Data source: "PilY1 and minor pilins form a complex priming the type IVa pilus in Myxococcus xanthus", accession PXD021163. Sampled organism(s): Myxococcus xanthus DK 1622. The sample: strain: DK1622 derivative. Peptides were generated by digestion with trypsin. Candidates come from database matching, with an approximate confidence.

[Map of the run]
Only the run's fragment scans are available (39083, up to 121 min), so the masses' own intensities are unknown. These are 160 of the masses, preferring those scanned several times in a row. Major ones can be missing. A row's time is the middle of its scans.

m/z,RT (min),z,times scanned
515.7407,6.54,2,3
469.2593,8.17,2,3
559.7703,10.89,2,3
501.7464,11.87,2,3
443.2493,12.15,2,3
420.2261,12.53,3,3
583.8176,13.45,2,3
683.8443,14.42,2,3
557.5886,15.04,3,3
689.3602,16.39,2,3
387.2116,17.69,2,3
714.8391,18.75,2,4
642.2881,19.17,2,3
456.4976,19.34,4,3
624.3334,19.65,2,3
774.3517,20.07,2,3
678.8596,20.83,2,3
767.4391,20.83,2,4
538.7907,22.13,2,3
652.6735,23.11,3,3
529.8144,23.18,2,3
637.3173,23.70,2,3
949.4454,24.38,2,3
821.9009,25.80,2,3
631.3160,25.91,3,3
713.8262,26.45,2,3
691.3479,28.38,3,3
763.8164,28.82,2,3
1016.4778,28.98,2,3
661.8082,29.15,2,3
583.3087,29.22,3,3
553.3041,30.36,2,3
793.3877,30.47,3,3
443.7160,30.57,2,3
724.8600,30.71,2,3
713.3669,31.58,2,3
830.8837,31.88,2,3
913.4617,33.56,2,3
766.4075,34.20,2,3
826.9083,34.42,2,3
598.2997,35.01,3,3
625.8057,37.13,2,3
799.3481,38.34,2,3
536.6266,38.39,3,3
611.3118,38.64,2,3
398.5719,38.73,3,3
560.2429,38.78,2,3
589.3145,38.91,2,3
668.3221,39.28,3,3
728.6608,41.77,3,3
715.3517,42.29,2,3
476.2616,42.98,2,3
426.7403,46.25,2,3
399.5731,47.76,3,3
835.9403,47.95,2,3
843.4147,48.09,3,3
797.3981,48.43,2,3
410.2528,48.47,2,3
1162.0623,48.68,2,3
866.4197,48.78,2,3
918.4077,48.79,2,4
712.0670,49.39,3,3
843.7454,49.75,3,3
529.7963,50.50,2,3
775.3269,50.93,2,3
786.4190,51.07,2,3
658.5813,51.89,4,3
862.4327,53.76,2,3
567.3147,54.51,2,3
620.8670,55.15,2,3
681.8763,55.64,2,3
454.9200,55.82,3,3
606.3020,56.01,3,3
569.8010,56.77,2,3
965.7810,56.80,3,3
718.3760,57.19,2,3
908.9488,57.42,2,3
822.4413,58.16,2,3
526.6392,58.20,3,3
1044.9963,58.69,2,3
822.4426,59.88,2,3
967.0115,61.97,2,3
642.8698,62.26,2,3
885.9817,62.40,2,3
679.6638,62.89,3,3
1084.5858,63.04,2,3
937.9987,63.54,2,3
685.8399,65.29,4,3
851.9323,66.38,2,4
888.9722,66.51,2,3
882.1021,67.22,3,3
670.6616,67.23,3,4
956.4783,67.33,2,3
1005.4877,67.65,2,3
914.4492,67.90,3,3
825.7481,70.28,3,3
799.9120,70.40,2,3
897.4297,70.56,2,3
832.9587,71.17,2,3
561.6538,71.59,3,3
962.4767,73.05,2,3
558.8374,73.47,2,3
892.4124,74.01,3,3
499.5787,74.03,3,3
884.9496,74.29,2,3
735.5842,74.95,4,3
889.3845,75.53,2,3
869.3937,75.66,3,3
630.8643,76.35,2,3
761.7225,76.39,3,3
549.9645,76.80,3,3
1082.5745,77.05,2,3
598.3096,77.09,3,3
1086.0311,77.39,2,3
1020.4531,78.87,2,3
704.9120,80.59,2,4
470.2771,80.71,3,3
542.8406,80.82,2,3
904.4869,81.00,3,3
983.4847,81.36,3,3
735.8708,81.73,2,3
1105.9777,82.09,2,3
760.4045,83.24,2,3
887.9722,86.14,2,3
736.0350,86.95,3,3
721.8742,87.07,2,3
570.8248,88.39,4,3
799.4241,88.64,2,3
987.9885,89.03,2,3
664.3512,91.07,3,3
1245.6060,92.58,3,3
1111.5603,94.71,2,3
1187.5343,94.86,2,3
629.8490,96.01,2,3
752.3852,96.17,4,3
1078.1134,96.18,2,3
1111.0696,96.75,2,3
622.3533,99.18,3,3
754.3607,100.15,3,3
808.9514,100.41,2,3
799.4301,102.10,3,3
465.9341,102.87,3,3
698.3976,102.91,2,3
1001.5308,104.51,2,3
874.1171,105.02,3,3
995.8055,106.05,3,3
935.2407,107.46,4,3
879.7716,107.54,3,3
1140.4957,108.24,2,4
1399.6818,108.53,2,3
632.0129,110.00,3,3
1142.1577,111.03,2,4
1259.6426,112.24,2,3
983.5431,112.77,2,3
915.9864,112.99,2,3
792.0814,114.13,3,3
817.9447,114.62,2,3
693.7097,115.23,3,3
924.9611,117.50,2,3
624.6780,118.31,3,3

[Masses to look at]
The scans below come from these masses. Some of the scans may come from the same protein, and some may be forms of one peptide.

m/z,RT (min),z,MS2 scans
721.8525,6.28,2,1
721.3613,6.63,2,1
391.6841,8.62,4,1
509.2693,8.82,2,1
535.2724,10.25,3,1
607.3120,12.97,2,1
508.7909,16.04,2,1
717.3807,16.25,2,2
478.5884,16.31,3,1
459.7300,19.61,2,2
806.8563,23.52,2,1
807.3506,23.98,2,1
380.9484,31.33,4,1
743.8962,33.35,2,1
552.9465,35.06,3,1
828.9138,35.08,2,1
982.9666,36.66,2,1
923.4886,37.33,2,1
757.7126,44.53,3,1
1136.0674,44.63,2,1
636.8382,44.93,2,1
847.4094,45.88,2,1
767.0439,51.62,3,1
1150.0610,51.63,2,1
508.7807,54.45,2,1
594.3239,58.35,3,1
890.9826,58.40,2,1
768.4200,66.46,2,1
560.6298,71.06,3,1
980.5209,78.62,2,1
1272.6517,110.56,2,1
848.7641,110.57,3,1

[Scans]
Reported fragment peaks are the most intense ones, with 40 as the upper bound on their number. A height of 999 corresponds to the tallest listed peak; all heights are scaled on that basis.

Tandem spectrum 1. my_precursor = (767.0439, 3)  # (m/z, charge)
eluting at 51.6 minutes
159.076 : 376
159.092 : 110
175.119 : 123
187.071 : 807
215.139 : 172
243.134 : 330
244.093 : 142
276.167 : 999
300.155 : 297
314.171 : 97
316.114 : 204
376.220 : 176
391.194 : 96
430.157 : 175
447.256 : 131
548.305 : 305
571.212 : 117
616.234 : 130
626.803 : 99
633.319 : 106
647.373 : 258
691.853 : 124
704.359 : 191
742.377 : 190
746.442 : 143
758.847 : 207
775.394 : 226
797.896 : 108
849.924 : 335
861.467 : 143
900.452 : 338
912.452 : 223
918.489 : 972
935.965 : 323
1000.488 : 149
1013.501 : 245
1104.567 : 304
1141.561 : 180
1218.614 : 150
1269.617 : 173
Fragment ions: 175.119 [y1 +R], 276.167 [y2 +T], 391.194 [y3 +D], 633.319 [y5 +LE], 704.359 [y6 +A], 775.394 [y7 +A], 912.452 [y8 +H], 1013.501 [y9 +T], 1141.561 [y10 +Q], 1269.617 [y11 +Q], 691.853 [y12++ +L], 742.377 [y13++ +T], 849.924 [y15++ +SQ], 900.452 [y16++ +T], 935.965 [y17++ +A], 1000.488 [y18++ +E], 187.071 [b2 +GE], 300.155 [b3 +L], 626.803 [y11-NH3++], 797.896 [y14-NH3++], 159.076 [a2], 215.139 [internal TL], 243.134 [internal EL], 314.171 [internal LEA]
Proposed sequence: GELEATSQTLQQTHAALEDTR, probability 99%

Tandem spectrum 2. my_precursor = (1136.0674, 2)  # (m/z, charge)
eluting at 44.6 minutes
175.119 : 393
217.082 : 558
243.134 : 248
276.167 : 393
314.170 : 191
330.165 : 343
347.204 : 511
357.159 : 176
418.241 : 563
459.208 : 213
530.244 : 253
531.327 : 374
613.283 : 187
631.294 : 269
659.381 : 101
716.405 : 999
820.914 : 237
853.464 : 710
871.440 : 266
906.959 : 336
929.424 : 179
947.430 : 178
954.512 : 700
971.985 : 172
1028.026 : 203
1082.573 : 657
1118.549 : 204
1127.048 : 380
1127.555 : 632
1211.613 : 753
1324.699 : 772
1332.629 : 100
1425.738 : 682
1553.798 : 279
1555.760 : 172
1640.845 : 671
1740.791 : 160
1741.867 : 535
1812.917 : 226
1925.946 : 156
Fragment ions: 175.119 [y1 +R], 276.167 [y2 +T], 347.204 [y3 +A], 418.241 [y4 +A], 531.327 [y5 +L], 659.381 [y6 +Q], 716.405 [y7 +G], 853.464 [y8 +H], 954.512 [y9 +T], 1082.573 [y10 +Q], 1211.613 [y11 +E], 1324.699 [y12 +L], 1425.738 [y13 +T], 1553.798 [y14 +Q], 1640.845 [y15 +S], 820.914 [y15++], 1741.867 [y16 +T], 871.440 [y16++], 1812.917 [y17 +A], 906.959 [y17++], 1028.026 [y19++ +LE], 217.082 [b2 +SE], 330.165 [b3 +L], 459.208 [b4 +E], 530.244 [b5 +A], 631.294 [b6 +T], 947.430 [b9 +SQT], 1740.791 [b16], 613.283 [b6-H2O], 929.424 [b9-H2O], 1127.048 [p-H2O++], 1127.555 [p-NH3++], 243.134 [internal EL], 314.170 [internal LEA]
Proposed sequence: SELEATSQTLEQTHGQLAATR, probability 99%

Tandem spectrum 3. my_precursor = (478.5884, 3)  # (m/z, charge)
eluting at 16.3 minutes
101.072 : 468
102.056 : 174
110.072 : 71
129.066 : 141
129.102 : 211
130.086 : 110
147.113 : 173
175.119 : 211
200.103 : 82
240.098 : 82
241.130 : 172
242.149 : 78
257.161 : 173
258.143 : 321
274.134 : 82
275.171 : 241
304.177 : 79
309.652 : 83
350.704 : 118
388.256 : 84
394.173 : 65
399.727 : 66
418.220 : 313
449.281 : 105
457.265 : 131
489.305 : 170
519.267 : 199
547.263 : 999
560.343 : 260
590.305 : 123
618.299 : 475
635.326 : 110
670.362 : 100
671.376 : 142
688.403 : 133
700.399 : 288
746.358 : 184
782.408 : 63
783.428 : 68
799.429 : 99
Fragment ions: 147.113 [y1 +K], 275.171 [y2 +Q], 388.256 [y3 +I], 489.305 [y4 +T], 560.343 [y5 +A], 688.403 [y6 +Q], 304.177 [b2 +RF], 418.220 [b3 +N], 547.263 [b4 +E], 274.134 [b4++], 618.299 [b5 +A], 309.652 [b5++], 746.358 [b6 +Q], 129.102 [y1-H2O], 130.086 [y1-NH3], 257.161 [y2-H2O], 258.143 [y2-NH3], 671.376 [y6-NH3], 799.429 [y7-NH3], 399.727 [y7-H2O++], 635.326 [b11-H2O++], 519.267 [a4], 590.305 [a5], 200.103 [internal AQ], 242.149 [internal IQ], 101.072 [Q immonium], 102.056 [E immonium]
Proposed sequence: RFNEAQQATIQK, probability 99%

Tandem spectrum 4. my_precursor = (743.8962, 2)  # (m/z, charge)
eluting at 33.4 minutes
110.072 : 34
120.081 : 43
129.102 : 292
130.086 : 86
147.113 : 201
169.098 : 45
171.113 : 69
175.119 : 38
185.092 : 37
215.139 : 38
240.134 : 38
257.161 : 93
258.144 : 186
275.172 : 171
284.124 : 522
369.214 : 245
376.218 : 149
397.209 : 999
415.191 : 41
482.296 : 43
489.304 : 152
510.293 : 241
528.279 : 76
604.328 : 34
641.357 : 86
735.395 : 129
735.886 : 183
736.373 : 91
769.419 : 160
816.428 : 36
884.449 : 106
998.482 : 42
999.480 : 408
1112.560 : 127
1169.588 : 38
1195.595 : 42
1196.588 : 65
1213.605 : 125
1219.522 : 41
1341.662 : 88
Fragment ions: 147.113 [y1 +K], 275.172 [y2 +Q], 376.218 [y3 +T], 489.304 [y4 +L], 604.328 [y5 +D], 415.191 [b3 +REE], 528.279 [b4 +L], 641.357 [b5 +L], 769.419 [b6 +Q], 998.482 [b8 +ND], 129.102 [y1-H2O], 130.086 [y1-NH3], 257.161 [y2-H2O], 258.144 [y2-NH3], 1195.595 [b10-NH3], 735.395 [p-NH3++]
Proposed sequence: REELLQNDLTQK, probability 99%

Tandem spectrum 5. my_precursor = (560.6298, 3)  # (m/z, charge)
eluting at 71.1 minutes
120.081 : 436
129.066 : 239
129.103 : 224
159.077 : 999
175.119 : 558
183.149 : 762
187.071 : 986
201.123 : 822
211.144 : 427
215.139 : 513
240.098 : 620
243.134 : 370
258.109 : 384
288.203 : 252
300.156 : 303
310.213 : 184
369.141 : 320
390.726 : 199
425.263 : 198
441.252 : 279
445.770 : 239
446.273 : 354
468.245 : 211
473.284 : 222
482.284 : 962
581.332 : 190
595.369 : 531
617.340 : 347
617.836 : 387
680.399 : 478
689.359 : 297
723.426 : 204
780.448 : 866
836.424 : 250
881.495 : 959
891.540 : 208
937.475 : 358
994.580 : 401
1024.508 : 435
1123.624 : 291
Fragment ions: 175.119 [y1 +R], 288.203 [y2 +L], 425.263 [y3 +H], 482.284 [y4 +G], 595.369 [y5 +I], 723.426 [y6 +Q], 780.448 [y7 +G], 390.726 [y7++], 881.495 [y8 +T], 441.252 [y8++], 994.580 [y9 +L], 1123.624 [y10 +E], 187.071 [b2 +DA], 300.156 [b3 +L], 617.340 [y11-H2O++], 617.836 [y11-NH3++], 159.077 [a2], 215.139 [internal LT], 240.098 [internal EQ-H2O], 243.134 [internal LE], 258.109 [internal EQ]
Proposed sequence: DALEQELTGQIGHLR, probability 99%

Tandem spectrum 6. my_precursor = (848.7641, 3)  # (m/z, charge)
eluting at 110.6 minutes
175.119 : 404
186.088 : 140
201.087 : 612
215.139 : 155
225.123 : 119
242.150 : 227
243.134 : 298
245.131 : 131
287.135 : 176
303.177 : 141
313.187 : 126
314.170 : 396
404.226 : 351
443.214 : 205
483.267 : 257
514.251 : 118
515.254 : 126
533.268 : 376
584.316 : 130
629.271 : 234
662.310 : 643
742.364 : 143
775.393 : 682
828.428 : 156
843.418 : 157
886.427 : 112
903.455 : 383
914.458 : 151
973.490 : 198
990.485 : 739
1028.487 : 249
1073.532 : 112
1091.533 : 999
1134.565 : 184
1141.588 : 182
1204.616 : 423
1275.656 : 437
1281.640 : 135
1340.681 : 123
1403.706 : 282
Fragment ions: 175.119 [y1 +R], 303.177 [y2 +Q], 404.226 [y3 +T], 533.268 [y4 +E], 662.310 [y5 +E], 775.393 [y6 +L], 903.455 [y7 +Q], 990.485 [y8 +S], 1091.533 [y9 +T], 1204.616 [y10 +L], 1275.656 [y11 +A], 1403.706 [y12 +Q], 201.087 [b2 +AE], 314.170 [b3 +L], 443.214 [b4 +E], 514.251 [b5 +A], 629.271 [b6 +D], 742.364 [b7 +L], 843.418 [b8 +T], 1028.487 [b10 +GQ], 1340.681 [b13 +IQA], 515.254 [y4-H2O], 886.427 [y7-NH3], 1073.532 [y9-H2O], 186.088 [internal GQ], 215.139 [internal LT], 225.123 [internal EL-H2O], 242.150 [internal QI], 243.134 [internal EL], 287.135 [internal TGQ], 313.187 [internal IQA]
Proposed sequence: AELEADLTGQIQALTSQLEETQR, probability 99%

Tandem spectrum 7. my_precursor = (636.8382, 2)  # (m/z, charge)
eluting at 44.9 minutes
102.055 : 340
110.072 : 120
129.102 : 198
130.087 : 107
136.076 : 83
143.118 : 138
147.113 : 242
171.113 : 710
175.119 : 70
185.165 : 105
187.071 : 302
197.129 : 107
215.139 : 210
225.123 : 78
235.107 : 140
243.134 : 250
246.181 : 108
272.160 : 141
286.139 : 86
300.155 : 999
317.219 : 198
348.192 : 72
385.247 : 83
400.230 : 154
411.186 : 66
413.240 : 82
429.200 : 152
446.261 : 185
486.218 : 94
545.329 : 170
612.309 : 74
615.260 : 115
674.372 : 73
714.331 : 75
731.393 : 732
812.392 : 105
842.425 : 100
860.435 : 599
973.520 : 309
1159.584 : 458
Fragment ions: 147.113 [y1 +K], 246.181 [y2 +V], 317.219 [y3 +A], 446.261 [y4 +E], 545.329 [y5 +V], 674.372 [y6 +E], 731.393 [y7 +G], 860.435 [y8 +E], 973.520 [y9 +L], 1159.584 [y11 +GE], 171.113 [b2 +IG], 300.155 [b3 +E], 413.240 [b4 +L], 129.102 [y1-H2O], 130.087 [y1-NH3], 842.425 [y8-H2O], 143.118 [a2], 272.160 [a3], 385.247 [a4], 187.071 [internal GE], 215.139 [internal EL-CO], 225.123 [internal EL-H2O], 243.134 [internal EL], 286.139 [internal GEV], 429.200 [internal GELE], 102.055 [E immonium]
Proposed sequence: IGELEGEVEAVK, probability 99%

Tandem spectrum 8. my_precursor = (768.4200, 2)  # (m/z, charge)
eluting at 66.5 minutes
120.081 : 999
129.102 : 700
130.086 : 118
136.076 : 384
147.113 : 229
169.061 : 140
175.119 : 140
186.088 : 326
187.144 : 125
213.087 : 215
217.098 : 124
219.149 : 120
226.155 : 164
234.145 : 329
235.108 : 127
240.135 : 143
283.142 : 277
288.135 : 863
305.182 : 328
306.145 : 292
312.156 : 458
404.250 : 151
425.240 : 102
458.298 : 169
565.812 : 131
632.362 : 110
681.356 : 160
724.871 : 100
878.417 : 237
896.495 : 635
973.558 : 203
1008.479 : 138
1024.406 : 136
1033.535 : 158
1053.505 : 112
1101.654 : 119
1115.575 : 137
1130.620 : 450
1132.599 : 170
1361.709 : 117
Fragment ions: 147.113 [y1 +K], 234.145 [y2 +S], 305.182 [y3 +A], 404.250 [y4 +V], 632.362 [y6 +EV], 973.558 [y9 +DLI], 1101.654 [y10 +K], 235.108 [b2 +FS], 306.145 [b3 +A], 1132.599 [b10], 129.102 [y1-H2O], 130.086 [y1-NH3], 217.098 [b2-H2O], 288.135 [b3-H2O], 120.081 [F immonium]
Proposed sequence: FSAEKDLIEVVASK, probability 99%

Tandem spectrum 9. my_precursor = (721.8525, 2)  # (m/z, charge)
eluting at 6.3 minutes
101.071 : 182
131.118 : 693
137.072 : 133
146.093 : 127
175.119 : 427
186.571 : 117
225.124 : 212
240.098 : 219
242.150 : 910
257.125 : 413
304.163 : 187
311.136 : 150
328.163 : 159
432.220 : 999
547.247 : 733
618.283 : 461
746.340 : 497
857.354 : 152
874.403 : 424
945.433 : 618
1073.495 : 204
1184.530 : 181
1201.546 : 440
Fragment ions: 175.119 [y1 +R], 304.163 [y2 +E], 432.220 [y3 +Q], 547.247 [y4 +N(+0.98)], 618.283 [y5 +A], 746.340 [y6 +Q], 874.403 [y7 +Q], 945.433 [y8 +A], 1073.495 [y9 +Q], 1201.546 [y10 +Q], 242.150 [b2 +LQ], 1184.530 [y10-NH3], 225.124 [b2-NH3], 257.125 [internal QQ], 328.163 [internal QQA], 101.071 [Q immonium]
Proposed sequence: LQQQAQQAN(+0.98)QER, probability 98%

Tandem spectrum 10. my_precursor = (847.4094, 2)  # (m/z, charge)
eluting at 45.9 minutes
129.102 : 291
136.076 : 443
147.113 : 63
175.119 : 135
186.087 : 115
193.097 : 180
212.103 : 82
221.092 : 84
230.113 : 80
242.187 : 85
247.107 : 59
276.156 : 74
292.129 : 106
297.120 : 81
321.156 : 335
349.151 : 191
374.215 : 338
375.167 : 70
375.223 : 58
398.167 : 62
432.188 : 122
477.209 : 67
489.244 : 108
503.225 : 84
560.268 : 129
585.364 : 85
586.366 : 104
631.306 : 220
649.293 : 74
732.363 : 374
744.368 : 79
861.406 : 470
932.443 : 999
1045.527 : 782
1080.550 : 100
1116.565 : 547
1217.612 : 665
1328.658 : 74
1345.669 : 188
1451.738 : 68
Fragment ions: 175.119 [y1 +R], 374.215 [y3 +AQ], 489.244 [y4 +D], 732.363 [y7 +TAA], 861.406 [y8 +E], 932.443 [y9 +A], 1045.527 [y10 +L], 1116.565 [y11 +A], 1217.612 [y12 +T], 1345.669 [y13 +Q], 186.087 [b3 +GAG], 349.151 [b4 +Y], 477.209 [b5 +Q], 649.293 [b7 +TA], 744.368 [b8-H2O], 321.156 [a4], 193.097 [internal GY-CO], 212.103 [internal QT-H2O], 221.092 [internal GY], 230.113 [internal QT], 292.129 [internal YQ], 136.076 [Y immonium]
Proposed sequence: GAGYQTALAETAADAQR, probability 99%

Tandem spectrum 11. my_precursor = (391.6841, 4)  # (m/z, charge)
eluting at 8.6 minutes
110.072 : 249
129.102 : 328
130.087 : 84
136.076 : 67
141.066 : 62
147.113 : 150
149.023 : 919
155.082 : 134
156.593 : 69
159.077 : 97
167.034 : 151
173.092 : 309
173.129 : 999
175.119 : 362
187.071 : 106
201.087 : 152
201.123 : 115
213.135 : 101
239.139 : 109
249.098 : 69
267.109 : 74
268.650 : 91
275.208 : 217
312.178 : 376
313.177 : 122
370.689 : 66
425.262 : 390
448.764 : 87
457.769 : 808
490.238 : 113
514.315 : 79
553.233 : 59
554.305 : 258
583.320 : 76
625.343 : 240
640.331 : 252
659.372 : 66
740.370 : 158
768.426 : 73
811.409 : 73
Fragment ions: 175.119 [y1 +R], 312.178 [y2 +H], 156.593 [y2++], 425.262 [y3 +I], 213.135 [y3++], 554.305 [y4 +E], 625.343 [y5 +A], 313.177 [y5++], 740.370 [y6 +D], 370.689 [y6++], 811.409 [y7 +A], 201.087 [b2 +AE], 268.650 [y4-H2O++], 173.092 [a2], 110.072 [H immonium]
Proposed sequence: AEEHGTQADAEIHR, probability 99%

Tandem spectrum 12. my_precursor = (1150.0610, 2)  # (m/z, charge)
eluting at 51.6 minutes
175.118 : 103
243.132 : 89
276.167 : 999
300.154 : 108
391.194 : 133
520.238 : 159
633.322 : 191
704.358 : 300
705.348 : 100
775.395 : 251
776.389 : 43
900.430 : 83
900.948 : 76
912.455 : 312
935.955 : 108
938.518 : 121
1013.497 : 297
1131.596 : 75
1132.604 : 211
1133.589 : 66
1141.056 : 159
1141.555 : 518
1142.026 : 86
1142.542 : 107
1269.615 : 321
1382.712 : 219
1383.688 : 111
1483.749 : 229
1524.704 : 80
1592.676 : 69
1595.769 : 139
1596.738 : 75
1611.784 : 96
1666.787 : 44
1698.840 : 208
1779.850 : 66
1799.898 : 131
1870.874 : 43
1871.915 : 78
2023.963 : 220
Same neutral mass as scan 1, at another charge and at about the same time. Shared peaks include scan 1's y5, y6, y7, y8, y9, y10, y11 and y17++.
Fragment ions: 175.118 [y1 +R], 276.167 [y2 +T], 391.194 [y3 +D], 520.238 [y4 +E], 633.322 [y5 +L], 704.358 [y6 +A], 775.395 [y7 +A], 912.455 [y8 +H], 1013.497 [y9 +T], 1141.555 [y10 +Q], 1269.615 [y11 +Q], 1382.712 [y12 +L], 1483.749 [y13 +T], 1611.784 [y14 +Q], 1698.840 [y15 +S], 1799.898 [y16 +T], 900.430 [y16++], 935.955 [y17++ +A], 300.154 [b3 +GEL], 1524.704 [b14], 1595.769 [b15 +A], 1666.787 [b16 +A], 2023.963 [b19 +LED], 1141.056 [p-H2O++], 243.132 [internal EL]
Proposed sequence: GELEATSQTLQQTHAALEDTR, probability 99%

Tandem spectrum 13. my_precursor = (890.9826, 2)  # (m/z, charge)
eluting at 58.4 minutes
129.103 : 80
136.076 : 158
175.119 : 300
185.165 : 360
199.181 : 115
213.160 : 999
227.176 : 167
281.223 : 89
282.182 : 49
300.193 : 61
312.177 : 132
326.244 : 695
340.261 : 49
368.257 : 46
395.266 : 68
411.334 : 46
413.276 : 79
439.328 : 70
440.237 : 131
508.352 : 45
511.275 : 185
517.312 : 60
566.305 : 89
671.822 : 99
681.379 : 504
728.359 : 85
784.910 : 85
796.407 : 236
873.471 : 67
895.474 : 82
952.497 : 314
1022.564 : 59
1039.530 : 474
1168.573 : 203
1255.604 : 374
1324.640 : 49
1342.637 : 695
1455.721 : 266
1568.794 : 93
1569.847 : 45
Fragment ions: 175.119 [y1 +R], 312.177 [y2 +H], 440.237 [y3 +Q], 511.275 [y4 +A], 681.379 [y6 +GL], 796.407 [y7 +D], 895.474 [y8 +V], 952.497 [y9 +G], 1039.530 [y10 +S], 1168.573 [y11 +E], 1255.604 [y12 +S], 1342.637 [y13 +S], 671.822 [y13++], 1455.721 [y14 +L], 728.359 [y14++], 1568.794 [y15 +L], 784.910 [y15++], 213.160 [b2 +VL], 326.244 [b3 +L], 439.328 [b4 +L], 508.352 [b5-H2O], 185.165 [a2], 411.334 [a4], 199.181 [internal LL-CO], 227.176 [internal LL], 340.261 [internal LLL]
Proposed sequence: VLLLSSESGVDGLAQHR, probability 99%

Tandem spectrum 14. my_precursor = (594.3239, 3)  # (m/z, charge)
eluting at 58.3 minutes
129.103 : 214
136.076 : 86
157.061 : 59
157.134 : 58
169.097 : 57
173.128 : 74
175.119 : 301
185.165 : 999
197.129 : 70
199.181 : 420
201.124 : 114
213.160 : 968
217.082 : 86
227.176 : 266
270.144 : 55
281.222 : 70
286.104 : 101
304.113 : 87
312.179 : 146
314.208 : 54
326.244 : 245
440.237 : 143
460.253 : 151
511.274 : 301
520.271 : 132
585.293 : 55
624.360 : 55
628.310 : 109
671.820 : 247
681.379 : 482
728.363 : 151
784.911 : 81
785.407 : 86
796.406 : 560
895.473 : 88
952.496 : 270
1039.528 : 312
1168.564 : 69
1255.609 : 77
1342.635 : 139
The same neutral mass as scan 13, in a different charge state and at about the same time. Shared peaks include that scan's y9, y10, y11, y12, y13, y13++, y14++ and y15++.
Fragment ions: 175.119 [y1 +R], 312.179 [y2 +H], 440.237 [y3 +Q], 511.274 [y4 +A], 624.360 [y5 +L], 681.379 [y6 +G], 796.406 [y7 +D], 895.473 [y8 +V], 952.496 [y9 +G], 1039.528 [y10 +S], 520.271 [y10++], 1168.564 [y11 +E], 1255.609 [y12 +S], 628.310 [y12++], 1342.635 [y13 +S], 671.820 [y13++], 728.363 [y14++ +L], 784.911 [y15++ +L], 213.160 [b2 +VL], 326.244 [b3 +L], 185.165 [a2], 173.128 [internal LS-CO], 199.181 [internal LL-CO], 201.124 [internal LS], 217.082 [internal SE], 227.176 [internal LL], 286.104 [internal SSE-H2O], 304.113 [internal SSE], 314.208 [internal LLS], 785.407 [y15++ iso1]
Proposed sequence: VLLLSSESGVDGLAQHR, probability 99%

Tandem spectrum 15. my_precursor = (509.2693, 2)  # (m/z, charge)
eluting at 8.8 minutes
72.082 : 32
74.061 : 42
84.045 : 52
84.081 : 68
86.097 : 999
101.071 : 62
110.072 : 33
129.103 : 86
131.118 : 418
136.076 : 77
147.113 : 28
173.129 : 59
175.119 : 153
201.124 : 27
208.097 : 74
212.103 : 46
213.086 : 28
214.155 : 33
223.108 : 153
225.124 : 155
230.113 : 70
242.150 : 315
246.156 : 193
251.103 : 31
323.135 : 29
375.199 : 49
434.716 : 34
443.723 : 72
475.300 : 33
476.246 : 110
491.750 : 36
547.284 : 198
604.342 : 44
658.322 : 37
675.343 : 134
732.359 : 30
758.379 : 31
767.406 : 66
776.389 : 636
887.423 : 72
Fragment ions: 175.119 [y1 +R], 246.156 [y2 +A], 375.199 [y3 +E], 476.246 [y4 +T], 547.284 [y5 +A], 675.343 [y6 +Q], 776.389 [y7 +T], 242.150 [b2 +LQ], 230.113 [y4-NH3++], 658.322 [y6-NH3], 758.379 [y7-H2O], 887.423 [y8-NH3], 443.723 [y8-H2O++], 225.124 [b2-NH3], 214.155 [a2], 74.061 [T immonium], 84.045 [E-H2O immonium], 86.097 [L/I immonium], 101.071 [Q immonium]
Proposed sequence: LQTQATEAR, probability 99%

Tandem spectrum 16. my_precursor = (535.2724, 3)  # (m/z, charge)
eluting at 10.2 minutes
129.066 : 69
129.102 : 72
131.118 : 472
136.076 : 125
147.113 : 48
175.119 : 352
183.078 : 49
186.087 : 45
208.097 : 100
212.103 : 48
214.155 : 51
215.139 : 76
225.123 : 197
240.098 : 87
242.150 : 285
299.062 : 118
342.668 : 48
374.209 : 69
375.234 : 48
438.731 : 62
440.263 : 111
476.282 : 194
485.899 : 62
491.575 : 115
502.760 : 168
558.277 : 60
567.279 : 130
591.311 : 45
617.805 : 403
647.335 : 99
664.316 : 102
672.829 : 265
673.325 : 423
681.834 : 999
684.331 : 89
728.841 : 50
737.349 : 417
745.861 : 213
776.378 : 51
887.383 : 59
Fragment ions: 175.119 [y1 +R], 375.234 [y3 +TV], 476.282 [y4 +T], 591.311 [y5 +D], 374.209 [y6++ +R], 438.731 [y7++ +E], 502.760 [y8++ +Q], 567.279 [y9++ +E], 617.805 [y10++ +T], 681.834 [y11++ +Q], 745.861 [y12++ +Q], 242.150 [b2 +LQ], 558.277 [y9-H2O++], 672.829 [y11-H2O++], 673.325 [y11-NH3++], 737.349 [y12-NH3++], 225.123 [b2-NH3], 214.155 [a2]
Proposed sequence: LQQTEQERDTTVR, probability 99%

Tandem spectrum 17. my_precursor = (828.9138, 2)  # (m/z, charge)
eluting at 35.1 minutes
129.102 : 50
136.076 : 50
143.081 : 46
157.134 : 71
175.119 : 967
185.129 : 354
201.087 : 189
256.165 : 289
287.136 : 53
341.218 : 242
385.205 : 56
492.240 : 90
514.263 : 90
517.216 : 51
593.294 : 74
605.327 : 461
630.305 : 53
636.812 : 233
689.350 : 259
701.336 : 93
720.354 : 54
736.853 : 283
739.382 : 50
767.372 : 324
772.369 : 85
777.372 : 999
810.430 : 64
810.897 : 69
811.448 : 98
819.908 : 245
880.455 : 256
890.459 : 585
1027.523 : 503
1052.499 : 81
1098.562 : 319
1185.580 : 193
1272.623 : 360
Fragment ions: 175.119 [y1 +R], 492.240 [y4 +TSE], 605.327 [y5 +L], 720.354 [y6 +D], 777.372 [y7 +G], 890.459 [y8 +I], 1027.523 [y9 +H], 514.263 [y9++], 1098.562 [y10 +A], 1185.580 [y11 +S], 593.294 [y11++], 1272.623 [y12 +S], 636.812 [y12++], 701.336 [y13++ +E], 736.853 [y14++ +A], 772.369 [y15++ +A], 185.129 [b2 +LA], 256.165 [b3 +A], 385.205 [b4 +E], 630.305 [b7 +SSA], 767.372 [b8 +H], 880.455 [b9 +I], 1052.499 [b11 +GD], 287.136 [y2-NH3], 157.134 [a2], 819.908 [p-H2O++], 143.081 [internal AA], 201.087 [internal AE]
Proposed sequence: LAAESSAHIGDLTSER, probability 99%

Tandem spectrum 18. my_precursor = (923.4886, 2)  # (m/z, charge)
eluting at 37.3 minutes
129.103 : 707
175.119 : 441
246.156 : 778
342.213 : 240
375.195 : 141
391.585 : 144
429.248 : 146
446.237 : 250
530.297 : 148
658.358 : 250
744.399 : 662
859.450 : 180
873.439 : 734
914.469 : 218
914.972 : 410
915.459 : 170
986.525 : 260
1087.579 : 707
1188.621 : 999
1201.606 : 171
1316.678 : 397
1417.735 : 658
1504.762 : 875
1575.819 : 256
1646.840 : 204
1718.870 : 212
Fragment ions: 175.119 [y1 +R], 246.156 [y2 +A], 375.195 [y3 +E], 446.237 [y4 +A], 744.399 [y7 +GQL], 873.439 [y8 +E], 986.525 [y9 +L], 1087.579 [y10 +T], 1188.621 [y11 +T], 1316.678 [y12 +Q], 1417.735 [y13 +T], 1504.762 [y14 +S], 1575.819 [y15 +A], 1646.840 [y16 +A], 859.450 [y17++ +A], 342.213 [b4], 429.248 [b5 +S], 530.297 [b6 +T], 658.358 [b7 +Q], 914.469 [p-H2O++], 914.972 [p-NH3++]
Proposed sequence: KAAASTQTTLEGQLAEAR, probability 99%

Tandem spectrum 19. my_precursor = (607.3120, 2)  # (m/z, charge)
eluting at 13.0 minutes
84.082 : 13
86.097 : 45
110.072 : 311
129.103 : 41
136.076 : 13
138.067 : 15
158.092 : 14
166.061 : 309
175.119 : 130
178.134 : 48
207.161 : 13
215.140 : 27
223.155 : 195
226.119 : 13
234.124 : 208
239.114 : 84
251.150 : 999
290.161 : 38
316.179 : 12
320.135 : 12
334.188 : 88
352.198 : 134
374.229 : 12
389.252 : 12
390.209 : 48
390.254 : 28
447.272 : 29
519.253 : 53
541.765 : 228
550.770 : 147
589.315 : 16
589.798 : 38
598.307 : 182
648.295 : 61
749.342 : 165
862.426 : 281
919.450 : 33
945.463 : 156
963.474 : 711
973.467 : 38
Fragment ions: 175.119 [y1 +R], 390.209 [y3 +SQ], 519.253 [y4 +E], 648.295 [y5 +E], 749.342 [y6 +T], 862.426 [y7 +L], 963.474 [y8 +T], 550.770 [y9++ +H], 251.150 [b2 +LH], 352.198 [b3 +T], 158.092 [y1-NH3], 945.463 [y8-H2O], 541.765 [y9-H2O++], 334.188 [b3-H2O], 447.272 [b4-H2O], 223.155 [a2], 598.307 [p-H2O++], 215.140 [internal TL], 239.114 [internal HT], 86.097 [L/I immonium], 110.072 [H immonium]
Proposed sequence: LHTLTEESQR, probability 99%

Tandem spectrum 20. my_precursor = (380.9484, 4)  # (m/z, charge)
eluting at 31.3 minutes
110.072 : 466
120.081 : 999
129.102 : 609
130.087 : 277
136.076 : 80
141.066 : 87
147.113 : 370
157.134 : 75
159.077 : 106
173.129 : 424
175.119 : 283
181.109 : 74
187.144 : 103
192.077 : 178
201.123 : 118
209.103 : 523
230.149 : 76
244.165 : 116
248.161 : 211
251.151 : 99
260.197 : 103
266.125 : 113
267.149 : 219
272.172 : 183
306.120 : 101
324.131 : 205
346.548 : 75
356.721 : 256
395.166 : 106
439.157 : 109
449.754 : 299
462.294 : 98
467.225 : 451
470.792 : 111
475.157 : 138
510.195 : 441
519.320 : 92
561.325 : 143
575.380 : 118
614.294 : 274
Fragment ions: 147.113 [y1 +K], 248.161 [y2 +T], 462.294 [y4 +TL], 575.380 [y5 +L], 356.721 [y6++ +H], 449.754 [y8++ +GE], 209.103 [b2 +AH], 266.125 [b3 +G], 395.166 [b4 +E], 510.195 [b5 +D], 129.102 [y1-H2O], 130.087 [y1-NH3], 230.149 [y2-H2O], 181.109 [a2], 306.120 [internal HGE-H2O], 324.131 [internal HGE], 439.157 [internal HGED], 110.072 [H immonium]
Proposed sequence: AHGEDLGEHLTLTK, probability 99%

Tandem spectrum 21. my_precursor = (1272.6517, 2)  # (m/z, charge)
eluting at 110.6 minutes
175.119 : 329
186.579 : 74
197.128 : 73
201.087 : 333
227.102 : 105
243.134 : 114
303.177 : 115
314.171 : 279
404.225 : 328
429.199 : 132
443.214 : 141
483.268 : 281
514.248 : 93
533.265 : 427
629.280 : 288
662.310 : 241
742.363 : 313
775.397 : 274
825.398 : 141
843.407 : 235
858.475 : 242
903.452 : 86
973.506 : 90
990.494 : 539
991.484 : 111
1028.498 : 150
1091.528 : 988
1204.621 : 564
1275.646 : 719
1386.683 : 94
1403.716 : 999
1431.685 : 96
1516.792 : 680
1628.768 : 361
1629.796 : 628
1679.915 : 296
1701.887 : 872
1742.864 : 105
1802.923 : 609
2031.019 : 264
Same neutral mass as scan 6, in a different charge state and at about the same time. Recurring here: scan 6's y5, y6, y7, y8, y9, y10, y11 and y12.
Fragment ions: 175.119 [y1 +R], 303.177 [y2 +Q], 404.225 [y3 +T], 533.265 [y4 +E], 662.310 [y5 +E], 775.397 [y6 +L], 903.452 [y7 +Q], 990.494 [y8 +S], 1091.528 [y9 +T], 1204.621 [y10 +L], 1275.646 [y11 +A], 1403.716 [y12 +Q], 1516.792 [y13 +I], 1701.887 [y15 +GQ], 1802.923 [y16 +T], 2031.019 [y18 +DL], 201.087 [b2 +AE], 314.171 [b3 +L], 443.214 [b4 +E], 514.248 [b5 +A], 629.280 [b6 +D], 742.363 [b7 +L], 843.407 [b8 +T], 1028.498 [b10 +GQ], 1386.683 [y12-NH3], 825.398 [b8-H2O], 243.134 [internal EL], 429.199 [internal LEAD]
Proposed sequence: AELEADLTGQIQALTSQLEETQR, probability 90%

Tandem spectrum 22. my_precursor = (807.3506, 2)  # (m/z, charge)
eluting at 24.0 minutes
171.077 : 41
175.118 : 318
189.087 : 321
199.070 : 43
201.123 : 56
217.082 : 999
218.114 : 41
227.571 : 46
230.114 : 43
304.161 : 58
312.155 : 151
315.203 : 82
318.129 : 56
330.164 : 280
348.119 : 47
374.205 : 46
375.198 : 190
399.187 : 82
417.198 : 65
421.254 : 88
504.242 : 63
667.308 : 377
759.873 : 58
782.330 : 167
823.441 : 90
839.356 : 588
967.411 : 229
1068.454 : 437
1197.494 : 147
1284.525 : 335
Fragment ions: 175.118 [y1 +R], 304.161 [y2 +E], 375.198 [y3 +A], 504.242 [y4 +E], 667.308 [y5 +Y], 782.330 [y6 +N(+0.98)], 839.356 [y7 +G], 967.411 [y8 +Q], 1068.454 [y9 +T], 1197.494 [y10 +E], 1284.525 [y11 +S], 217.082 [b2 +SE], 330.164 [b3 +L], 417.198 [b4 +S], 199.070 [b2-H2O], 312.155 [b3-H2O], 399.187 [b4-H2O], 189.087 [a2], 201.123 [internal LS], 230.114 [internal TQ], 318.129 [internal SET]
Proposed sequence: SELSETQGN(+0.98)YEAER, probability 99%

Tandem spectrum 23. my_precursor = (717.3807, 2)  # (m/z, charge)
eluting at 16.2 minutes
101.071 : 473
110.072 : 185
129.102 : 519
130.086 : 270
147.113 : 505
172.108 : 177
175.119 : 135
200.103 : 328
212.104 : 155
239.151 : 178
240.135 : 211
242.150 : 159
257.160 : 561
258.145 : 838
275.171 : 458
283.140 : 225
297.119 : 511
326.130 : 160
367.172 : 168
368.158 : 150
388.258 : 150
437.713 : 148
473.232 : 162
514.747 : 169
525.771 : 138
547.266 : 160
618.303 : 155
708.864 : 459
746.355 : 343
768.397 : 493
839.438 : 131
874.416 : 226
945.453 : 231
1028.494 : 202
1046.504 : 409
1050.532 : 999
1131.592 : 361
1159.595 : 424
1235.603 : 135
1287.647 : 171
The same neutral mass as scan 3, at another charge and at about the same time. The peaks in common include scan 3's b4, b5, b6, y1, y2 and y3.
Fragment ions: 147.113 [y1 +K], 275.171 [y2 +Q], 388.258 [y3 +I], 547.266 [b4], 618.303 [b5 +A], 746.355 [b6 +Q], 874.416 [b7 +Q], 437.713 [b7++], 945.453 [b8 +A], 473.232 [b8++], 1046.504 [b9 +T], 1159.595 [b10 +I], 1287.647 [b11 +Q], 129.102 [y1-H2O], 130.086 [y1-NH3], 257.160 [y2-H2O], 258.145 [y2-NH3], 1028.494 [b9-H2O], 514.747 [b9-H2O++], 1131.592 [a10], 708.864 [p-NH3++], 172.108 [internal AQ-CO], 200.103 [internal AQ], 242.150 [internal IQ], 101.071 [Q immonium]
Proposed sequence: RFNEAQQATIQK, probability 99%

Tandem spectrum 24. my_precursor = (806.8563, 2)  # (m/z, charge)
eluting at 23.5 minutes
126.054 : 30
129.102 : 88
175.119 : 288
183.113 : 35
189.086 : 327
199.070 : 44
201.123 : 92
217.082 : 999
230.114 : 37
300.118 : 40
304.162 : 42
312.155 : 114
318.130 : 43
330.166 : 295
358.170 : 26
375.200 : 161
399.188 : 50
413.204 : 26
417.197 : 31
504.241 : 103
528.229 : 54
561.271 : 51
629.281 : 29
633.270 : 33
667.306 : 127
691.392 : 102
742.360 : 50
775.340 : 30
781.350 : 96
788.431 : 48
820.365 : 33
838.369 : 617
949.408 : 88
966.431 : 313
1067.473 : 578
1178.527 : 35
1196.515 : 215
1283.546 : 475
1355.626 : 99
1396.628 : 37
Compared with scan 22, the neutral mass is about 0.99 Da lighter. Recurring here: scan 22's b2, b3, b4, y1, y2, y3, y4 and y5. Shifted by that mass: scan 22's y6 to 781.350, y7 to 838.369, y8 to 966.431, y9 to 1067.473, y10 to 1196.515.
Fragment ions: 175.119 [y1 +R], 304.162 [y2 +E], 375.200 [y3 +A], 504.241 [y4 +E], 667.306 [y5 +Y], 781.350 [y6 +N], 838.369 [y7 +G], 966.431 [y8 +Q], 1067.473 [y9 +T], 1196.515 [y10 +E], 1283.546 [y11 +S], 1396.628 [y12 +L], 217.082 [b2 +SE], 330.166 [b3 +L], 417.197 [b4 +S], 775.340 [b7 +ETQ], 358.170 [y3-NH3], 820.365 [y7-H2O], 949.408 [y8-NH3], 633.270 [y11-H2O++], 199.070 [b2-H2O], 312.155 [b3-H2O], 399.188 [b4-H2O], 528.229 [b5-H2O], 629.281 [b6-H2O], 189.086 [a2], 183.113 [internal LS-H2O], 201.123 [internal LS], 230.114 [internal TQ], 300.118 [internal SET-H2O], 318.130 [internal SET]
Proposed sequence: SELSETQGNYEAER, probability 99%

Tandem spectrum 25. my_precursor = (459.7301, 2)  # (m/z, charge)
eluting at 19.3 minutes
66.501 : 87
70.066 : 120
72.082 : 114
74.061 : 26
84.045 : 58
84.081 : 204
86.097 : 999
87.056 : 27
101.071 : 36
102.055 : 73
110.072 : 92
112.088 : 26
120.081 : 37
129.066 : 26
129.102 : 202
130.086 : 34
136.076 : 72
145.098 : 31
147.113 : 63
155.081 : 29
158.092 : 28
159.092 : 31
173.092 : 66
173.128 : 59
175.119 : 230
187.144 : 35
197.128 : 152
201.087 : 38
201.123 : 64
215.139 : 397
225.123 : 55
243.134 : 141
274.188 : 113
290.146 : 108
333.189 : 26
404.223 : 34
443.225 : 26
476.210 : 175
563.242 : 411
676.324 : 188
Fragment ions: 175.119 [y1 +R], 290.146 [y2 +D], 476.210 [y4 +GE], 563.242 [y5 +S], 676.324 [y6 +L], 243.134 [b2 +EL], 158.092 [y1-NH3], 225.123 [b2-H2O], 102.055 [a1], 215.139 [a2], 173.128 [internal LS-CO], 201.123 [internal LS], 84.045 [E-H2O immonium], 86.097 [L/I immonium], 112.088 [R-NH3 immonium]
Proposed sequence: ELLSGEDR, probability 99%

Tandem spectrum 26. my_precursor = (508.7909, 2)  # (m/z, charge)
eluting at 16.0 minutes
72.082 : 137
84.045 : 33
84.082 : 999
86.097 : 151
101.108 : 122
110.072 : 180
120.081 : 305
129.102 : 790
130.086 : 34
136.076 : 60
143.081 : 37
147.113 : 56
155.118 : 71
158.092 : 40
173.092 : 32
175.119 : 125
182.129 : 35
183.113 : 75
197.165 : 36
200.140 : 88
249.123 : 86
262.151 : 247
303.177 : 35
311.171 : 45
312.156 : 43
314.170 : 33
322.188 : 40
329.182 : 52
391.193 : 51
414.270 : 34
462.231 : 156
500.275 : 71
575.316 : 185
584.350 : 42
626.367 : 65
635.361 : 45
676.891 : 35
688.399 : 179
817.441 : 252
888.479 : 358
Fragment ions: 175.119 [y1 +R], 262.151 [y2 +S], 391.193 [y3 +E], 462.231 [y4 +A], 575.316 [y5 +L], 688.399 [y6 +L], 817.441 [y7 +E], 888.479 [y8 +A], 200.140 [b2 +KA], 329.182 [b3 +E], 158.092 [y1-NH3], 182.129 [b2-H2O], 183.113 [b2-NH3], 311.171 [b3-H2O], 312.156 [b3-NH3], 101.108 [a1], 500.275 [p-NH3++], 314.170 [internal AEL], 84.045 [E-H2O immonium], 84.082 [K-NH3 immonium], 86.097 [L/I immonium]
Proposed sequence: KAELLAESR, probability 99%

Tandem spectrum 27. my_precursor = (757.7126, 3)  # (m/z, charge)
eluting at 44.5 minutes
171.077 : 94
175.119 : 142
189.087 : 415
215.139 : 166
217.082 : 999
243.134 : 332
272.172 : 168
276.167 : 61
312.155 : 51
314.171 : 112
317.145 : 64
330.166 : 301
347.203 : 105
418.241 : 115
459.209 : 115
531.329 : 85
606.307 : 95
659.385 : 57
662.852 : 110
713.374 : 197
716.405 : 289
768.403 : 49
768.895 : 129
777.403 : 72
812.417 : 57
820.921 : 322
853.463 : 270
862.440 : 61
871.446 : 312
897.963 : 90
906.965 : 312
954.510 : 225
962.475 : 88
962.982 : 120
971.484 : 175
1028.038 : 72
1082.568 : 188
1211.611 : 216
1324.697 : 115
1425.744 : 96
Same neutral mass as scan 2, in a different charge state and at about the same time. Recurring here: that scan's y9, y10, y11, y12, y13, y15++, y16++ and y17++.
Fragment ions: 175.119 [y1 +R], 276.167 [y2 +T], 347.203 [y3 +A], 418.241 [y4 +A], 531.329 [y5 +L], 659.385 [y6 +Q], 716.405 [y7 +G], 853.463 [y8 +H], 954.510 [y9 +T], 1082.568 [y10 +Q], 1211.611 [y11 +E], 606.307 [y11++], 1324.697 [y12 +L], 662.852 [y12++], 1425.744 [y13 +T], 713.374 [y13++], 777.403 [y14++ +Q], 820.921 [y15++ +S], 871.446 [y16++ +T], 906.965 [y17++ +A], 971.484 [y18++ +E], 217.082 [b2 +SE], 330.166 [b3 +L], 459.209 [b4 +E], 768.403 [y14-H2O++], 768.895 [y14-NH3++], 862.440 [y16-H2O++], 897.963 [y17-H2O++], 962.475 [y18-H2O++], 312.155 [b3-H2O], 189.087 [a2], 215.139 [internal TL], 243.134 [internal EL], 314.171 [internal LEA], 317.145 [internal TSQ], 962.982 [y18-H2O++ iso1]
Proposed sequence: SELEATSQTLEQTHGQLAATR, probability 99%

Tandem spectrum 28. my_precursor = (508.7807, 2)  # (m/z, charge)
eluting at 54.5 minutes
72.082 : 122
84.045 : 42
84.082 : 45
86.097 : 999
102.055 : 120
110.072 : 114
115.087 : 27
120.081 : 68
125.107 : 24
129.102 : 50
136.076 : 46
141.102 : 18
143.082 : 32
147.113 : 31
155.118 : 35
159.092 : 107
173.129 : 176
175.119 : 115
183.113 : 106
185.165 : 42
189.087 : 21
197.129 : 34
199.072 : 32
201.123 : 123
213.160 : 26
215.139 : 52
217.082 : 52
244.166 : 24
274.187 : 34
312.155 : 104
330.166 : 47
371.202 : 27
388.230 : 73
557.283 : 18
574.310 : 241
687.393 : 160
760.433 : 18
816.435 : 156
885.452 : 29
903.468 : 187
Fragment ions: 175.119 [y1 +R], 274.187 [y2 +V], 388.230 [y3 +N], 574.310 [y4 +W], 687.393 [y5 +I], 816.435 [y6 +E], 903.468 [y7 +S], 201.123 [b2 +LS], 330.166 [b3 +E], 371.202 [y3-NH3], 557.283 [y4-NH3], 885.452 [y7-H2O], 183.113 [b2-H2O], 312.155 [b3-H2O], 173.129 [a2], 189.087 [internal SE-CO], 199.072 [internal SE-H2O], 217.082 [internal SE], 72.082 [V immonium], 84.045 [E-H2O immonium], 86.097 [L/I immonium], 102.055 [E immonium], 159.092 [W immonium]
Proposed sequence: LSEIWNVR, probability 99%

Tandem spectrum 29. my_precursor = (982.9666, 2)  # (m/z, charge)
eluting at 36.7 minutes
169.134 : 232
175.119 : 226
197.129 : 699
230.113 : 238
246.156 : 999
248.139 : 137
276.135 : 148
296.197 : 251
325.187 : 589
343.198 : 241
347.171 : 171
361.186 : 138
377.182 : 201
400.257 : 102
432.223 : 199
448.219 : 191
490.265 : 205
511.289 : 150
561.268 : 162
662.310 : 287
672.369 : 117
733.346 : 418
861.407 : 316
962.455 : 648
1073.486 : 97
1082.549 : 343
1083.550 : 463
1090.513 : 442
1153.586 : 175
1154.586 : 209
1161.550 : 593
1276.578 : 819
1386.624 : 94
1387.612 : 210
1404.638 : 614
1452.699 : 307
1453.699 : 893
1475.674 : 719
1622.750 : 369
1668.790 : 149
Fragment ions: 175.119 [y1 +R], 246.156 [y2 +A], 361.186 [y3 +D], 432.223 [y4 +A], 561.268 [y5 +E], 662.310 [y6 +T], 733.346 [y7 +A], 861.407 [y8 +Q], 962.455 [y9 +T], 1090.513 [y10 +Q], 1161.550 [y11 +A], 1276.578 [y12 +D], 1404.638 [y13 +Q], 1475.674 [y14 +A], 1622.750 [y15 +F], 343.198 [b3 +ITQ], 490.265 [b4 +F], 1073.486 [y10-NH3], 1386.624 [y13-H2O], 1387.612 [y13-NH3], 197.129 [b2-H2O], 325.187 [b3-H2O], 230.113 [internal TQ], 248.139 [internal QF-CO], 276.135 [internal QF], 347.171 [internal QFA], 377.182 [internal TQF], 448.219 [internal TQFA]
Proposed sequence: ITQFAQDAQTQATEADAR, probability 99%

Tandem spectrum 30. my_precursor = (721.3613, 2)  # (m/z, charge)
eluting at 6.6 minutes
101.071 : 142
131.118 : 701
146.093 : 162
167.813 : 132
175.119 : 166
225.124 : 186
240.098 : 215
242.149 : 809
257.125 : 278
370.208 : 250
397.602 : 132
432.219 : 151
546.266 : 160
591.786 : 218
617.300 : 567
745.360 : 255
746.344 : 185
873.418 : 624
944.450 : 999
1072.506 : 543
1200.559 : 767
Compared with scan 9, this peptide measures about 0.98 Da lighter. The peaks in common include that scan's b2, y1 and y3. Shifted by that mass: scan 9's y4 to 546.266, y5 to 617.300, y6 to 745.360, y7 to 873.418, y8 to 944.450.
Fragment ions: 175.119 [y1 +R], 432.219 [y3 +QE], 546.266 [y4 +N], 617.300 [y5 +A], 745.360 [y6 +Q], 873.418 [y7 +Q], 944.450 [y8 +A], 1072.506 [y9 +Q], 1200.559 [y10 +Q], 242.149 [b2 +LQ], 370.208 [b3 +Q], 591.786 [y10-H2O++], 225.124 [b2-NH3], 257.125 [internal QQ], 101.071 [Q immonium]
Proposed sequence: LQQQAQQANQER, probability 99%

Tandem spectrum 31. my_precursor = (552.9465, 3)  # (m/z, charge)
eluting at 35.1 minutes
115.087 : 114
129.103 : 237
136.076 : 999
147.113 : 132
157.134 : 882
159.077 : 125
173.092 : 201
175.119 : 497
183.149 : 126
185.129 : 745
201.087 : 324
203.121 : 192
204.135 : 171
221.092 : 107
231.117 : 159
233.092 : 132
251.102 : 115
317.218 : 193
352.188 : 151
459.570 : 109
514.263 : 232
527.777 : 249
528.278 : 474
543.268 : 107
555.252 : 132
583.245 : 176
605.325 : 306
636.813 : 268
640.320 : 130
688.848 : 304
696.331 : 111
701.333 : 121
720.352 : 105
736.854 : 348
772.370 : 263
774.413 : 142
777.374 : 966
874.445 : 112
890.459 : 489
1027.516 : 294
The same neutral mass as scan 17, at another charge and at about the same time. The peaks in common include scan 17's y7, y8, y9, y9++, y12++, y13++, y14++ and y15++.
Fragment ions: 175.119 [y1 +R], 605.325 [y5], 720.352 [y6 +D], 777.374 [y7 +G], 890.459 [y8 +I], 1027.516 [y9 +H], 514.263 [y9++], 636.813 [y12++ +SSA], 701.333 [y13++ +E], 736.854 [y14++ +A], 772.370 [y15++ +A], 185.129 [b2 +LA], 157.134 [a2], 159.077 [internal SA], 173.092 [internal AE-CO], 201.087 [internal AE]
Proposed sequence: LAAESSAHIGDLTSER, probability 99%

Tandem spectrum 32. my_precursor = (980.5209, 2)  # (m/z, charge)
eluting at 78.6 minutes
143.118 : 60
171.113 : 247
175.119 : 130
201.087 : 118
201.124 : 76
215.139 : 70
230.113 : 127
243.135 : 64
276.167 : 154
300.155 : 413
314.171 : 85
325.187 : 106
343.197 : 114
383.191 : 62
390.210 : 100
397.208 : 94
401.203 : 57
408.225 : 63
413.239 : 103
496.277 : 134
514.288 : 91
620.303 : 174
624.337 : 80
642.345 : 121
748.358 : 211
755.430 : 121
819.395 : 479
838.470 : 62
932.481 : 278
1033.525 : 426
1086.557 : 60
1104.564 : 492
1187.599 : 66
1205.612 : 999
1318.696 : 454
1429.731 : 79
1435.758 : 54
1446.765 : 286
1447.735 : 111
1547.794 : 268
Fragment ions: 175.119 [y1 +R], 276.167 [y2 +T], 390.210 [y3 +N], 620.303 [y5 +TE], 748.358 [y6 +Q], 819.395 [y7 +A], 932.481 [y8 +L], 1033.525 [y9 +T], 1104.564 [y10 +A], 1205.612 [y11 +T], 1318.696 [y12 +L], 1446.765 [y13 +Q], 1547.794 [y14 +T], 171.113 [b2 +VA], 300.155 [b3 +E], 413.239 [b4 +L], 514.288 [b5 +T], 642.345 [b6 +Q], 755.430 [b7 +L], 1086.557 [y10-H2O], 1187.599 [y11-H2O], 1429.731 [y13-NH3], 496.277 [b5-H2O], 624.337 [b6-H2O], 838.470 [b8-H2O], 143.118 [a2], 201.087 [internal AE], 215.139 [internal LT], 230.113 [internal TQ], 243.135 [internal EL], 314.171 [internal AEL], 325.187 [internal LTQ-H2O], 343.197 [internal LTQ]
Proposed sequence: VAELTQLTATLAQTENTR, probability 99%

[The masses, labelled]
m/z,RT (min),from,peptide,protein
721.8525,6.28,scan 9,LQQQAQQAN(+0.98)QER,aglZ
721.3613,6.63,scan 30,LQQQAQQANQER,aglZ
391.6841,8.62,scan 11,AEEHGTQADAEIHR,aglZ
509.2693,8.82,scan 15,LQTQATEAR,aglZ
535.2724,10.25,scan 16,LQQTEQERDTTVR,aglZ
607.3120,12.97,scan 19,LHTLTEESQR,aglZ
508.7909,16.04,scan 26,KAELLAESR,aglZ
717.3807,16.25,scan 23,RFNEAQQATIQK,aglZ
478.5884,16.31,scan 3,RFNEAQQATIQK,aglZ
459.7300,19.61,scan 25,ELLSGEDR,aglZ
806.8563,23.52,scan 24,SELSETQGNYEAER,aglZ
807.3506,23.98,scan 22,SELSETQGN(+0.98)YEAER,aglZ
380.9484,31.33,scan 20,AHGEDLGEHLTLTK,aglZ
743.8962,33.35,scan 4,REELLQNDLTQK,aglZ
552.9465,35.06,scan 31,LAAESSAHIGDLTSER,aglZ
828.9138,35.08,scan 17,LAAESSAHIGDLTSER,aglZ
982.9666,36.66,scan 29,ITQFAQDAQTQATEADAR,aglZ
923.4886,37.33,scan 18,KAAASTQTTLEGQLAEAR,aglZ
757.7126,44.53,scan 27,SELEATSQTLEQTHGQLAATR,aglZ
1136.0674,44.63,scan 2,SELEATSQTLEQTHGQLAATR,aglZ
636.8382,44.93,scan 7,IGELEGEVEAVK,aglZ
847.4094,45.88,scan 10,GAGYQTALAETAADAQR,aglZ
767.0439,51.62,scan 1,GELEATSQTLQQTHAALEDTR,aglZ
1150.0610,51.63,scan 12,GELEATSQTLQQTHAALEDTR,aglZ
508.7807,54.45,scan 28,LSEIWNVR,aglZ
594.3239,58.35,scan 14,VLLLSSESGVDGLAQHR,aglZ
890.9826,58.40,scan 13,VLLLSSESGVDGLAQHR,aglZ
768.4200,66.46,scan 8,FSAEKDLIEVVASK,aglZ
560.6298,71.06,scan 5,DALEQELTGQIGHLR,aglZ
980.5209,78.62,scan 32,VAELTQLTATLAQTENTR,aglZ
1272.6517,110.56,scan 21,AELEADLTGQIQALTSQLEETQR,aglZ
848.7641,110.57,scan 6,AELEADLTGQIQALTSQLEETQR,aglZ

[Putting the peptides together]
- Scans 1, 2, 3, 4, 5, 6, 7, 8, 9, 10, 11, 12, 13, 14, 15, 16, 17, 18, 19, 20, 21, 22, 23, 24, 25, 26, 27, 28, 29, 30, 31 and 32: 24 peptides of Adventurous-gliding motility protein Z (aglZ, Q1D823). These scans cover residues 24-40, 79-95, 189-197, 233-240, 243-250, 271-282, 298-311, 414-426, 435-448, 535-546, 604-626, 787-807, 839-867, 873-888, 893-913, 928-959, 966-983, 990-1011, 1054-1062, 1121-1132 and 1153-1170 of its 1395 residues.